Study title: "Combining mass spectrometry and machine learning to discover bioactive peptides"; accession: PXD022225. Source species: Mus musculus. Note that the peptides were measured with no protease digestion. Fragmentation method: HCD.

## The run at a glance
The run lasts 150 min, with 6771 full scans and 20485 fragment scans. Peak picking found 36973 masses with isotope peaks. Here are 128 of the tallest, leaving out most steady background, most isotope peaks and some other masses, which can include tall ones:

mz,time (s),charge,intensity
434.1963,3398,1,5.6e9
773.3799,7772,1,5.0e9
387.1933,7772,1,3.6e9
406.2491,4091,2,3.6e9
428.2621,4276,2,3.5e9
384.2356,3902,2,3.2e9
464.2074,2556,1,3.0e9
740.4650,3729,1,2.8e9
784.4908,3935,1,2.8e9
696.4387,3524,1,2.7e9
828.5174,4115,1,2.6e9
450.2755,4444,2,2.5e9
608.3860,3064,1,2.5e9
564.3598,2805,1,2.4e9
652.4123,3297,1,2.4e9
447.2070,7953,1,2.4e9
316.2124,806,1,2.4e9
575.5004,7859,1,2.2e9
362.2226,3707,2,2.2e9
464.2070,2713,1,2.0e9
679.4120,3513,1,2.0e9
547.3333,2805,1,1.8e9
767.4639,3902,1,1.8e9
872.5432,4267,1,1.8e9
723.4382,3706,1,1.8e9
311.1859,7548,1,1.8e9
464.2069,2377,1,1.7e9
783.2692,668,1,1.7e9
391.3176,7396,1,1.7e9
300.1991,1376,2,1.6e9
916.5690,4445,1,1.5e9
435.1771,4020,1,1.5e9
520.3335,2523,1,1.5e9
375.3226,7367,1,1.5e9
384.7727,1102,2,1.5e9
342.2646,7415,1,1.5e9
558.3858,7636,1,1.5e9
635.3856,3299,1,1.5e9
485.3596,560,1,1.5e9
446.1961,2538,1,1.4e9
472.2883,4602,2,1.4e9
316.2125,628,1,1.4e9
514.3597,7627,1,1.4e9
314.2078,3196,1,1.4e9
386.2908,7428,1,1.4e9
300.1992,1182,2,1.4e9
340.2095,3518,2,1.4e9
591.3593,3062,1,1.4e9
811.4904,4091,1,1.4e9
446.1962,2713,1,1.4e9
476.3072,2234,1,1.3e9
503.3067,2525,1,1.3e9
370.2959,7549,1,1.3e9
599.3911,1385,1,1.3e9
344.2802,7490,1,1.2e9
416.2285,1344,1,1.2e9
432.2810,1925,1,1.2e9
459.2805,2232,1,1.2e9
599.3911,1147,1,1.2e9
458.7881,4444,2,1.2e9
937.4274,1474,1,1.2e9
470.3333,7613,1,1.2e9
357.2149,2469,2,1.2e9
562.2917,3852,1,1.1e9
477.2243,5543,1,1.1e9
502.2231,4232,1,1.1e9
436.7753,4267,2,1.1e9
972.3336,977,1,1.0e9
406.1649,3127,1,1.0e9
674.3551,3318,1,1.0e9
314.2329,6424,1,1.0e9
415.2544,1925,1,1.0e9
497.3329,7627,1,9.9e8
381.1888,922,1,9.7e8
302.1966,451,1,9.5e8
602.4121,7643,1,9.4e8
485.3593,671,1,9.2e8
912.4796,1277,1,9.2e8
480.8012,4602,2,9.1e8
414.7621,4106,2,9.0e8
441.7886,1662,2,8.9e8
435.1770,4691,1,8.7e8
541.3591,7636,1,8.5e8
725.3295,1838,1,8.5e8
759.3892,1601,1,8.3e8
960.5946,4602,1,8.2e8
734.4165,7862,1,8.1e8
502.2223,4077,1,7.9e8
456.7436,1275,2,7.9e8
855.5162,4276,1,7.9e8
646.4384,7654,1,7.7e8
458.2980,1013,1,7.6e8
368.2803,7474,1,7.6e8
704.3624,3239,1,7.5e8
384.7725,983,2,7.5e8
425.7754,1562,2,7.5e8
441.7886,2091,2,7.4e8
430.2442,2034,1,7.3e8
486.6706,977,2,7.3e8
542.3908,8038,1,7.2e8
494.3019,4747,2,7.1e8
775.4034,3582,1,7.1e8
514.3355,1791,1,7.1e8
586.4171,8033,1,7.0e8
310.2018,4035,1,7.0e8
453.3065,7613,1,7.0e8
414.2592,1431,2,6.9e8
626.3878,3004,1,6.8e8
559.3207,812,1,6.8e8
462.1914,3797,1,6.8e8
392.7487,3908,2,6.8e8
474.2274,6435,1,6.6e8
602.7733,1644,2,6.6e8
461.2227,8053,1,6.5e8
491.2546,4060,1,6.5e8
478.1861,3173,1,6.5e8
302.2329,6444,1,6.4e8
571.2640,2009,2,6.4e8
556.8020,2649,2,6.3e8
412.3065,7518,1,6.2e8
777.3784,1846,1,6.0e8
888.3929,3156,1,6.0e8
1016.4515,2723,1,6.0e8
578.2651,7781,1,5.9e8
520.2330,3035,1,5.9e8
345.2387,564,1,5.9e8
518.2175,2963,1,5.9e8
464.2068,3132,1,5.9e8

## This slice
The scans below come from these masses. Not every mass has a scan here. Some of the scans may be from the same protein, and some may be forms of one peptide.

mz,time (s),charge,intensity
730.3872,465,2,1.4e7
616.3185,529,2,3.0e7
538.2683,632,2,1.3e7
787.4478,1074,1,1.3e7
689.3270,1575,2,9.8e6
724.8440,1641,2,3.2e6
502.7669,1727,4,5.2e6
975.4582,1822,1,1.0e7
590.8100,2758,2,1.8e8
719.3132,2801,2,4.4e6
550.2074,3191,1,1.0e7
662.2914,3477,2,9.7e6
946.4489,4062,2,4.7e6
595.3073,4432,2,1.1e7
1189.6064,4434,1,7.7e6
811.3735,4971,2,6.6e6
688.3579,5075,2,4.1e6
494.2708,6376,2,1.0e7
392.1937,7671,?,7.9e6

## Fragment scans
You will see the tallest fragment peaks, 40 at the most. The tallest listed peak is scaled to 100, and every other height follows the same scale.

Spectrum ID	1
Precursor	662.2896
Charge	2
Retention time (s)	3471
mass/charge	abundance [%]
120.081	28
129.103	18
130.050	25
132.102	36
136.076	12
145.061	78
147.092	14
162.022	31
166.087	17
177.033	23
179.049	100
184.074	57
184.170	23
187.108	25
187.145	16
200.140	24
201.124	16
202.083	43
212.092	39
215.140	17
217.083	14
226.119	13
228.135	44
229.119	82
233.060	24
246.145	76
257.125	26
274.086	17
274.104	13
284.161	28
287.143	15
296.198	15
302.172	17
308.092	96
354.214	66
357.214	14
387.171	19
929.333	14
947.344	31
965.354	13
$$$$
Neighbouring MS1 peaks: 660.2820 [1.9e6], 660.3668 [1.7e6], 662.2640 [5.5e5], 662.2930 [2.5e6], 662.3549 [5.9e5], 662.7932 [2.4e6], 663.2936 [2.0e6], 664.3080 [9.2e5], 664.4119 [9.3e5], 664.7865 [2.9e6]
Fragment matches: 132.102 -> y1, 246.145 -> y2, 145.061 -> b2, 202.083 -> b3, 965.354 -> b10, 228.135 -> y2-H2O, 229.119 -> y2-NH3, 184.074 -> b3-H2O, 947.344 -> b10-H2O
ID: SGGMSEEDATLNL (prob. 90%)
Source protein: Fructose-bisphosphate aldolase B (Aldob, Q91Y97)

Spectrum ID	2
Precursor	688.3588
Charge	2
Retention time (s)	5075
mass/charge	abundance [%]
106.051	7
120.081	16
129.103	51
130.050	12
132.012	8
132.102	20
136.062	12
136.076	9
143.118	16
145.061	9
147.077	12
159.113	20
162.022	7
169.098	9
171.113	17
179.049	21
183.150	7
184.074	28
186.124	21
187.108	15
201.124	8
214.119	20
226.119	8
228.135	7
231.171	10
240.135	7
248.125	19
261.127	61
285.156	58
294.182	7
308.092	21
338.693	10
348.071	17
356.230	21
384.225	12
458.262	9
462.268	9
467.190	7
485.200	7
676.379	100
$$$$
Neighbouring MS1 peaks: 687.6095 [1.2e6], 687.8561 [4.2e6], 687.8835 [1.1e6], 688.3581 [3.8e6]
Fragment matches: 132.102 -> y1, 231.171 -> y2, 187.108 -> b2, 169.098 -> b2-H2O, 485.200 -> b5-H2O, 159.113 -> a2
ID: SVDNSISQSIGGVI (prob. 50%)
Source protein: Fructose-bisphosphate aldolase B (Aldob, Q91Y97), if the peptide is right

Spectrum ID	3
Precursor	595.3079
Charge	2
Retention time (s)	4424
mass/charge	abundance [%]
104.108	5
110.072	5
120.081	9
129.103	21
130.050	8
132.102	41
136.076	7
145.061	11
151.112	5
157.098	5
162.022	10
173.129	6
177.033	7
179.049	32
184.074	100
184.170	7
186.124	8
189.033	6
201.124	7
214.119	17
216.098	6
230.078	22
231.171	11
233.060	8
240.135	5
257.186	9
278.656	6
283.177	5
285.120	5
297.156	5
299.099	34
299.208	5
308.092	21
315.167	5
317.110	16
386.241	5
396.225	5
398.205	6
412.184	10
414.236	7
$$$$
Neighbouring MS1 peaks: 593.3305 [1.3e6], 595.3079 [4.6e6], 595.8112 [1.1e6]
Fragment matches: 132.102 -> y1, 231.171 -> y2, 230.078 -> b2, 317.110 -> b3, 299.099 -> b3-H2O, 412.184 -> b4-H2O, 214.119 -> int GGV, 297.156 -> int NSI-H2O, 315.167 -> int NSI
ID: DNSISQSIGGVI (prob. 90%)
Source protein: Fructose-bisphosphate aldolase B (Aldob, Q91Y97)

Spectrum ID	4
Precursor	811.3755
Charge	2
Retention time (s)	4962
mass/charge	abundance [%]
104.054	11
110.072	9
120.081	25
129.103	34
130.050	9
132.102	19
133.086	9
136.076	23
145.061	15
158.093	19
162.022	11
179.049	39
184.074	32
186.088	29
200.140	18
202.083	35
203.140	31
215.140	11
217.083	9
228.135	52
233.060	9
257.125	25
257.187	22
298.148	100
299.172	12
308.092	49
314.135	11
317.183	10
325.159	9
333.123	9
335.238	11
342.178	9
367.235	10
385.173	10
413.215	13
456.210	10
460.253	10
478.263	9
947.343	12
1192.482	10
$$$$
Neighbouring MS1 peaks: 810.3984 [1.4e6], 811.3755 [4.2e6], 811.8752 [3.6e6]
Relative to scan 1, the neutral mass is about 298.17 Da heavier. Shared peaks include that scan's b2, b3 and y1.
Fragment matches: 132.102 -> y1, 203.140 -> y2, 317.183 -> y3, 145.061 -> b2, 202.083 -> b3, 333.123 -> b4, 1192.482 -> b12, 299.172 -> y3-H2O, 184.074 -> b3-H2O, 947.343 -> b10-H2O, 342.178 -> int NLN, 413.215 -> int NLNA, 104.054 -> imm M
ID: SGGMSEEDATLNLNAI (prob. 90%)
Source protein: Fructose-bisphosphate aldolase B (Aldob, Q91Y97)

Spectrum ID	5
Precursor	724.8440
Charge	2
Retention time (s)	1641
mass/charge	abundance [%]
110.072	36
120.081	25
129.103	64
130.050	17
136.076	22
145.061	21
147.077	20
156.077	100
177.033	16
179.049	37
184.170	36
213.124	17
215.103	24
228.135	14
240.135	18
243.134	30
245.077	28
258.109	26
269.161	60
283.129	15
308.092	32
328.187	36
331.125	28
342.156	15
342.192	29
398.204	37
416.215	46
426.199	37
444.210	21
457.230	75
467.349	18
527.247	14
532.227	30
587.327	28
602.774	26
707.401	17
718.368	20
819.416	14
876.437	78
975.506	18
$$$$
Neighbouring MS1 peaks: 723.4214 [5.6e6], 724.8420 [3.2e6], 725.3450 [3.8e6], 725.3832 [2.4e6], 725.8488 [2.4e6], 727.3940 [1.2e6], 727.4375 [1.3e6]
Fragment matches: 147.077 -> y1, 587.327 -> y5, 718.368 -> y6, 819.416 -> y7, 876.437 -> y8, 975.506 -> y9, 258.109 -> b3, 130.050 -> y1-NH3, 243.134 -> y2-NH3
ID: AADESVGTMGNRLQ (prob. 99%)
Source protein: Fructose-bisphosphate aldolase B (Aldob, Q91Y97)

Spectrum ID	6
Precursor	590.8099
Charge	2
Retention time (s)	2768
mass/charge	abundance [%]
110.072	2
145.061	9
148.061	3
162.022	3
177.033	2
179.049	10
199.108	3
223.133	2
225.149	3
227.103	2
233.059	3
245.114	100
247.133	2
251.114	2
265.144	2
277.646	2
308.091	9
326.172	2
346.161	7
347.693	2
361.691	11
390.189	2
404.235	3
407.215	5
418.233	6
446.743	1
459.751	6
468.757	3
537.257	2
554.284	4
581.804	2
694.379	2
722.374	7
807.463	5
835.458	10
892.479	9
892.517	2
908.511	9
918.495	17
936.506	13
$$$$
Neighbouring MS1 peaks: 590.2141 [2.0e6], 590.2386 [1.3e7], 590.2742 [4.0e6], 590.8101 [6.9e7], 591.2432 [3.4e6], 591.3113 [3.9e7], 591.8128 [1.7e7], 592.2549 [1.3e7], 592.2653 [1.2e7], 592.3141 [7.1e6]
Fragment matches: 148.061 -> y1, 245.114 -> y2, 346.161 -> y3, 251.114 -> b2, 407.215 -> b3, 554.284 -> b4, 326.172 -> b5(2+), 722.374 -> b6, 361.691 -> b6(2+), 835.458 -> b7, 418.233 -> b7(2+), 936.506 -> b8, 468.757 -> b8(2+), 227.103 -> y2-H2O, 390.189 -> b3-NH3, 537.257 -> b4-NH3, 918.495 -> b8-H2O, 459.751 -> b8-H2O(2+), 694.379 -> a6, 807.463 -> a7, 908.511 -> a8, 581.804 -> p-H2O(2+), 199.108 -> int TP, 110.072 -> imm H
ID: [Acetyl]-AHRFPALTPE (prob. 99%)
Source protein: Fructose-bisphosphate aldolase B (Aldob, Q91Y97)

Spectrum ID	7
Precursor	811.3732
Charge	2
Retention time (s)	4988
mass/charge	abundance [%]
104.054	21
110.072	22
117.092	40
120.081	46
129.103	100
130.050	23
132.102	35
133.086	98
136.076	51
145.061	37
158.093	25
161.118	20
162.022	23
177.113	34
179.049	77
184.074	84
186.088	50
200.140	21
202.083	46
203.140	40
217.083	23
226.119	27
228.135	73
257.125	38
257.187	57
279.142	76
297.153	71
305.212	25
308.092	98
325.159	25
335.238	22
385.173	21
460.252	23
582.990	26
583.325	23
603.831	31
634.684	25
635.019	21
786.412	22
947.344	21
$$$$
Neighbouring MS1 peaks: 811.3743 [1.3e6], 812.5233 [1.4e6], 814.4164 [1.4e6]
The same precursor as scan 4 and at about the same time. The peaks in common include scan 4's b2, b3, y1 and y2.
Fragment matches: 132.102 -> y1, 203.140 -> y2, 145.061 -> b2, 202.083 -> b3, 184.074 -> b3-H2O, 947.344 -> b10-H2O, 104.054 -> imm M
ID: SGGMSEEDATLNLNAI (prob. 90%)
Source protein: Fructose-bisphosphate aldolase B (Aldob, Q91Y97)

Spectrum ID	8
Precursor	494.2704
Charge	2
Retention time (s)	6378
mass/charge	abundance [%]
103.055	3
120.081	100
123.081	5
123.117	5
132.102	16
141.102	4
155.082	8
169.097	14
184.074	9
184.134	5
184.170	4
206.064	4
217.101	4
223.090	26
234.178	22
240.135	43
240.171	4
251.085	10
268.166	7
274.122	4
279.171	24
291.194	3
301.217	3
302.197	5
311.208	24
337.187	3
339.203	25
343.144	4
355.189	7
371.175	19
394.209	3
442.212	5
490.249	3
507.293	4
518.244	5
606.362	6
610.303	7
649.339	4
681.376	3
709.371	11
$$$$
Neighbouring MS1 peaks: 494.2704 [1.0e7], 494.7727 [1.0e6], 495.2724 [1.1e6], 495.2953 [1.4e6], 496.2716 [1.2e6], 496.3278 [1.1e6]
Fragment matches: 132.102 -> y1, 279.171 -> y2, 649.339 -> y6, 169.097 -> b2, 240.135 -> b3, 339.203 -> b4, 606.362 -> b7, 709.371 -> b8, 141.102 -> a2, 311.208 -> a4, 681.376 -> a8, 155.082 -> int PG, 217.101 -> int IC, 223.090 -> int CF-CO, 251.085 -> int CF, 268.166 -> int AVP, 274.122 -> int GIC, 371.175 -> int PGIC, 518.244 -> int PGICF, 120.081 -> imm F
ID: PAAVPGICFL (prob. 99%)
Source protein: Fructose-bisphosphate aldolase B (Aldob, Q91Y97)

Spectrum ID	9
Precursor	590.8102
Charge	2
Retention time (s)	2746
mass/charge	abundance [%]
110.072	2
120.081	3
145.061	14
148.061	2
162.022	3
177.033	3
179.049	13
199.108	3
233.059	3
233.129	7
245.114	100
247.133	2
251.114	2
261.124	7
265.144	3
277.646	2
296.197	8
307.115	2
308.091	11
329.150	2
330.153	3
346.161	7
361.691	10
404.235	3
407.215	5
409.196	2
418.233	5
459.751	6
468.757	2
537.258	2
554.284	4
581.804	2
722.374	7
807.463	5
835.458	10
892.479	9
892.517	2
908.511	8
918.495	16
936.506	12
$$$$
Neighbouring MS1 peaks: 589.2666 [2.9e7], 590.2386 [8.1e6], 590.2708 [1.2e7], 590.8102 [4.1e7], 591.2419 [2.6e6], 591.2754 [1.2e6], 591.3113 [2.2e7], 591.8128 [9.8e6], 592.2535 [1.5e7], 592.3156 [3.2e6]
Same precursor as scan 6 and at about the same time. The peaks in common include scan 6's b6(2+), b7, b7(2+), b8, b8(2+), y1, y2 and y3.
Fragment matches: 148.061 -> y1, 245.114 -> y2, 346.161 -> y3, 251.114 -> b2, 407.215 -> b3, 554.284 -> b4, 722.374 -> b6, 361.691 -> b6(2+), 835.458 -> b7, 418.233 -> b7(2+), 936.506 -> b8, 468.757 -> b8(2+), 537.258 -> b4-NH3, 918.495 -> b8-H2O, 459.751 -> b8-H2O(2+), 807.463 -> a7, 908.511 -> a8, 581.804 -> p-H2O(2+), 199.108 -> int TP, 110.072 -> imm H, 120.081 -> imm F
ID: [Acetyl]-AHRFPALTPE (prob. 99%)
Source protein: Fructose-bisphosphate aldolase B (Aldob, Q91Y97)

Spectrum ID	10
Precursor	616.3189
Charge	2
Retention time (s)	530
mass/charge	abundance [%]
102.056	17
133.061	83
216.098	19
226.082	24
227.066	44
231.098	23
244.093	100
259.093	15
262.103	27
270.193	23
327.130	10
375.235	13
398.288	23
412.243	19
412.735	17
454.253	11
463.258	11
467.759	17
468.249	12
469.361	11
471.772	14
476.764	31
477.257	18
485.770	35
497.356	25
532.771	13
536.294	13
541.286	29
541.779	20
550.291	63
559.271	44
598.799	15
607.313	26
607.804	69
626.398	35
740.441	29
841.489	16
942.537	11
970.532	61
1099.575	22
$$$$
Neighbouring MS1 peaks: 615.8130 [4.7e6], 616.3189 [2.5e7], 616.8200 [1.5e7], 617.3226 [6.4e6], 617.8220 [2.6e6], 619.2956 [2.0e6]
Fragment matches: 133.061 -> y1, 262.103 -> y2, 270.193 -> b2, 398.288 -> b3, 497.356 -> b4, 626.398 -> b5, 740.441 -> b6, 841.489 -> b7, 970.532 -> b8, 485.770 -> b8(2+), 1099.575 -> b9, 550.291 -> b9(2+), 244.093 -> y2-H2O, 412.243 -> b7-H2O(2+), 412.735 -> b7-NH3(2+), 476.764 -> b8-H2O(2+), 477.257 -> b8-NH3(2+), 541.286 -> b9-H2O(2+), 541.779 -> b9-NH3(2+), 469.361 -> a4, 942.537 -> a8, 607.313 -> p-H2O(2+), 607.804 -> p-NH3(2+), 216.098 -> int NT, 231.098 -> int TE, 259.093 -> int EE, 102.056 -> imm E
ID: RIKVENTEEN (prob. 99%)
Source protein: Fructose-bisphosphate aldolase B (Aldob, Q91Y97)

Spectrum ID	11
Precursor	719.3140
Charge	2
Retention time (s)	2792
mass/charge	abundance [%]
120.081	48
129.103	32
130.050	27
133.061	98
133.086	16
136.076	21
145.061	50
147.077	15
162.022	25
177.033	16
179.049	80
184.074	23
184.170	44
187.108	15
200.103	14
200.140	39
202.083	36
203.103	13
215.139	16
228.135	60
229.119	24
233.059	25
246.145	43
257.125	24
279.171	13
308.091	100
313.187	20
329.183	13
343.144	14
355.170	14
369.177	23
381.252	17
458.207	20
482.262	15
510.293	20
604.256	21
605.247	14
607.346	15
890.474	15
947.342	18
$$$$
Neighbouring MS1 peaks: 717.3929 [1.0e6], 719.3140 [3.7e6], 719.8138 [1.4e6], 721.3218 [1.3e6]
Relative to scan 1, the neutral mass is about 114.05 Da heavier. Shared peaks include that scan's b2 and b3. Shifted by that mass: scan 1's y1 to 246.145 (y2 here).
Fragment matches: 133.061 -> y1, 246.145 -> y2, 145.061 -> b2, 202.083 -> b3, 228.135 -> y2-H2O, 229.119 -> y2-NH3, 184.074 -> b3-H2O, 947.342 -> b10-H2O, 329.183 -> int TLN
ID: SGGMSEEDATLNLN (prob. 90%)
Source protein: Fructose-bisphosphate aldolase B (Aldob, Q91Y97)

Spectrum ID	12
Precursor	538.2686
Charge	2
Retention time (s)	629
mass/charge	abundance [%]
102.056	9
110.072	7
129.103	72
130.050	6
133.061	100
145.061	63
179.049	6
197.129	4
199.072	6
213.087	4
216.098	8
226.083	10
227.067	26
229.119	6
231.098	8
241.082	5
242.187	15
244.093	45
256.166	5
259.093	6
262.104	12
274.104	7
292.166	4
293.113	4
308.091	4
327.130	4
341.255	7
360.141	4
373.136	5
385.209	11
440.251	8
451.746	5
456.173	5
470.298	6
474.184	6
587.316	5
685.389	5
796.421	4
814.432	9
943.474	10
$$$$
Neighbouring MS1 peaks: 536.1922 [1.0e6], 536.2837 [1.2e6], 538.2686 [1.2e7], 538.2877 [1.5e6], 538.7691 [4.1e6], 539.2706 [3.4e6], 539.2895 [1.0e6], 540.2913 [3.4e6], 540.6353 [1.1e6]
Compared with scan 10, the neutral mass is about 156.10 Da lighter. The peaks in common include that scan's y1 and y2. Moved by the same mass: scan 10's b3 to 242.187 (b2 here), b4 to 341.255 (b3 here), b5 to 470.298 (b4 here), b7 to 685.389 (b6 here), b8 to 814.432 (b7 here).
Fragment matches: 133.061 -> y1, 262.104 -> y2, 242.187 -> b2, 341.255 -> b3, 470.298 -> b4, 685.389 -> b6, 814.432 -> b7, 943.474 -> b8, 244.093 -> y2-H2O, 373.136 -> y3-H2O, 474.184 -> y4-H2O, 796.421 -> b7-H2O, 213.087 -> int TE-H2O, 216.098 -> int NT, 229.119 -> int VE, 231.098 -> int TE, 241.082 -> int EE-H2O, 259.093 -> int EE, 360.141 -> int TEE, 102.056 -> imm E
ID: IKVENTEEN (prob. 99%)
Source protein: Fructose-bisphosphate aldolase B (Aldob, Q91Y97)

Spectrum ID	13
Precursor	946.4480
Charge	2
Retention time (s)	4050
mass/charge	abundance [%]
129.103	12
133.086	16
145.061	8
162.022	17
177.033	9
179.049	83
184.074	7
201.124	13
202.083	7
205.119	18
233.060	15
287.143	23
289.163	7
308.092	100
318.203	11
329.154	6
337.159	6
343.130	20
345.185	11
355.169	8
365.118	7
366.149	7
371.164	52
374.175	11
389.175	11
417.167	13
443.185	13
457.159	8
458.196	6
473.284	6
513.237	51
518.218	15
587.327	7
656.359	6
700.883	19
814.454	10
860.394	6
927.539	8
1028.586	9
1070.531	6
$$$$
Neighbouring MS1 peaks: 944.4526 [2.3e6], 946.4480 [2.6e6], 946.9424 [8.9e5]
Relative to scan 4, this peptide measures about 270.14 Da heavier. Shared peaks include scan 4's b2 and b3. Shifted by that mass: that scan's y2 to 473.284 (y4 here), y3 to 587.327 (y5 here).
Fragment matches: 289.163 -> y2, 473.284 -> y4, 587.327 -> y5, 814.454 -> y7, 927.539 -> y8, 1028.586 -> y9, 145.061 -> b2, 202.083 -> b3, 184.074 -> b3-H2O
ID: SGGMSEEDATLNLNAINR (prob. 90%)
Source protein: Fructose-bisphosphate aldolase B (Aldob, Q91Y97)

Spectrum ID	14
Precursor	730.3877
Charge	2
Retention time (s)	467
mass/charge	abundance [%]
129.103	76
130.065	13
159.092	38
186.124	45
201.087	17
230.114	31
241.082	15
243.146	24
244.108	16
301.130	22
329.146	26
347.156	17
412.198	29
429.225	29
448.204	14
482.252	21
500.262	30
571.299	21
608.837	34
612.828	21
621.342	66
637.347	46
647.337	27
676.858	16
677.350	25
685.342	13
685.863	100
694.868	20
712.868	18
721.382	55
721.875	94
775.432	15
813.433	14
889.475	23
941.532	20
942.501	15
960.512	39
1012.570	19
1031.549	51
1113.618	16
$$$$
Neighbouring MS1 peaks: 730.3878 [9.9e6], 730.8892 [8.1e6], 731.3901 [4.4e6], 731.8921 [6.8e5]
Fragment matches: 347.156 -> y3, 448.204 -> y4, 647.337 -> y6, 775.432 -> y7, 889.475 -> y8, 960.512 -> y9, 1031.549 -> y10, 608.837 -> y12(2+), 637.347 -> y13(2+), 244.108 -> b2, 301.130 -> b3, 429.225 -> b4, 500.262 -> b5, 571.299 -> b6, 685.342 -> b7, 813.433 -> b8, 941.532 -> b9, 1012.570 -> b10, 1113.618 -> b11, 621.342 -> b12(2+), 685.863 -> b13(2+), 201.087 -> y2-H2O, 329.146 -> y3-H2O, 942.501 -> y9-H2O, 412.198 -> b4-NH3, 482.252 -> b5-H2O, 612.828 -> b12-NH3(2+), 676.858 -> b13-H2O(2+), 677.350 -> b13-NH3(2+), 721.382 -> p-H2O(2+), 721.875 -> p-NH3(2+), 186.124 -> int GK, 230.114 -> int TQ, 243.146 -> int NK, 159.092 -> imm W
ID: WGGKAANKKATQEA (prob. 99%)
Source protein: Fructose-bisphosphate aldolase B (Aldob, Q91Y97)

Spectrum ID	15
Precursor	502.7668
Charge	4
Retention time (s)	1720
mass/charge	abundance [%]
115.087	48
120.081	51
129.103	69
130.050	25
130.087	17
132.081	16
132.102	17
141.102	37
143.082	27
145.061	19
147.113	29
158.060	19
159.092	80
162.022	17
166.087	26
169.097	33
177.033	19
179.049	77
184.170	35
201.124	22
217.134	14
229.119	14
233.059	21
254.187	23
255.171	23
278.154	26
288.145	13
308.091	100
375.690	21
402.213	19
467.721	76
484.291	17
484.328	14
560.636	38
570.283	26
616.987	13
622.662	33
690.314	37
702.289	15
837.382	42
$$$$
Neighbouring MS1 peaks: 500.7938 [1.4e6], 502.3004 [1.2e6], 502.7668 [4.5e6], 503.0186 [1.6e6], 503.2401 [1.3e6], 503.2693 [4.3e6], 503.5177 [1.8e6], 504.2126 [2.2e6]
Fragment matches: 147.113 -> y1, 278.154 -> y2, 560.636 -> y16(3+), 622.662 -> y17(3+), 143.082 -> b2, 129.103 -> y1-H2O, 130.087 -> y1-NH3, 837.382 -> y7-NH3, 115.087 -> a2, 120.081 -> imm F, 159.092 -> imm W
ID: AAWGGKAANKKATQEAFMK (prob. 60%)
Source protein: Fructose-bisphosphate aldolase B (Aldob, Q91Y97), if the peptide is right

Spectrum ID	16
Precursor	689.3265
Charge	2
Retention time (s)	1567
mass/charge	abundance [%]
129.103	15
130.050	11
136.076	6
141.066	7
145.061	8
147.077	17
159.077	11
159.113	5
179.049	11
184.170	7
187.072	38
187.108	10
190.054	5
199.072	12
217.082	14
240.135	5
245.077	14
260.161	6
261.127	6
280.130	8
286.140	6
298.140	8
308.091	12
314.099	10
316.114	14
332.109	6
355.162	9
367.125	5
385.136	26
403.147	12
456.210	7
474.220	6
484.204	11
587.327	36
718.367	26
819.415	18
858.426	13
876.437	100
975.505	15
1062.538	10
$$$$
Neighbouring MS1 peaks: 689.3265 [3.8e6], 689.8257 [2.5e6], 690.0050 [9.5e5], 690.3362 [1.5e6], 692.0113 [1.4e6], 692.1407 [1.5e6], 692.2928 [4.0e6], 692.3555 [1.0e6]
Compared with scan 5, the neutral mass is about 71.04 Da lighter. Shared peaks include scan 5's y1, y5, y6, y7, y8 and y9. Moved by the same mass: scan 5's b3 to 187.072 (b2 here).
Fragment matches: 147.077 -> y1, 260.161 -> y2, 587.327 -> y5, 718.367 -> y6, 819.415 -> y7, 876.437 -> y8, 975.505 -> y9, 1062.538 -> y10, 187.072 -> b2, 316.114 -> b3, 403.147 -> b4, 130.050 -> y1-NH3, 858.426 -> y8-H2O, 385.136 -> b4-H2O, 484.204 -> b5-H2O, 159.077 -> a2, 159.113 -> int SV-CO, 187.108 -> int SV, 199.072 -> int ES-H2O, 217.082 -> int ES, 245.077 -> int DE, 314.099 -> int DES-H2O, 332.109 -> int DES
ID: ADESVGTMGNRLQ (prob. 99%)
Source protein: Fructose-bisphosphate aldolase B (Aldob, Q91Y97)

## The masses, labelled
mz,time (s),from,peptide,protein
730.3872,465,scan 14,WGGKAANKKATQEA,Aldob
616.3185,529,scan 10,RIKVENTEEN,Aldob
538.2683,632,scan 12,IKVENTEEN,Aldob
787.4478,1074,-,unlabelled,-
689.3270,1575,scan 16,ADESVGTMGNRLQ,Aldob
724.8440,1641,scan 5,AADESVGTMGNRLQ,Aldob
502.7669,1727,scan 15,AAWGGKAANKKATQEAFMK (uncertain),"Aldob, if the peptide is right"
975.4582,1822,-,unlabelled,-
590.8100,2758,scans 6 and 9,[Acetyl]-AHRFPALTPE,Aldob
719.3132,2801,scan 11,SGGMSEEDATLNLN,Aldob
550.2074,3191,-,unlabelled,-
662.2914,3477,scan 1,SGGMSEEDATLNL,Aldob
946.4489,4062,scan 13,SGGMSEEDATLNLNAINR,Aldob
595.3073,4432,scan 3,DNSISQSIGGVI,Aldob
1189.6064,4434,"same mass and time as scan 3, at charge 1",DNSISQSIGGVI,Aldob
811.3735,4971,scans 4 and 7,SGGMSEEDATLNLNAI,Aldob
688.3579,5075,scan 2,SVDNSISQSIGGVI (uncertain),"Aldob, if the peptide is right"
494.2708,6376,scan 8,PAAVPGICFL,Aldob
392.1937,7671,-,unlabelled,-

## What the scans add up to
- Scans 1, 3, 4, 5, 6, 7, 8, 9, 10, 11, 12, 13, 14 and 16: 12 peptides of Fructose-bisphosphate aldolase B (Aldob, Q91Y97). These scans cover residues 2-11, 32-55, 67-78, 262-289 and 314-327 of its 364 residues. Scans 2 and 15 may belong here too.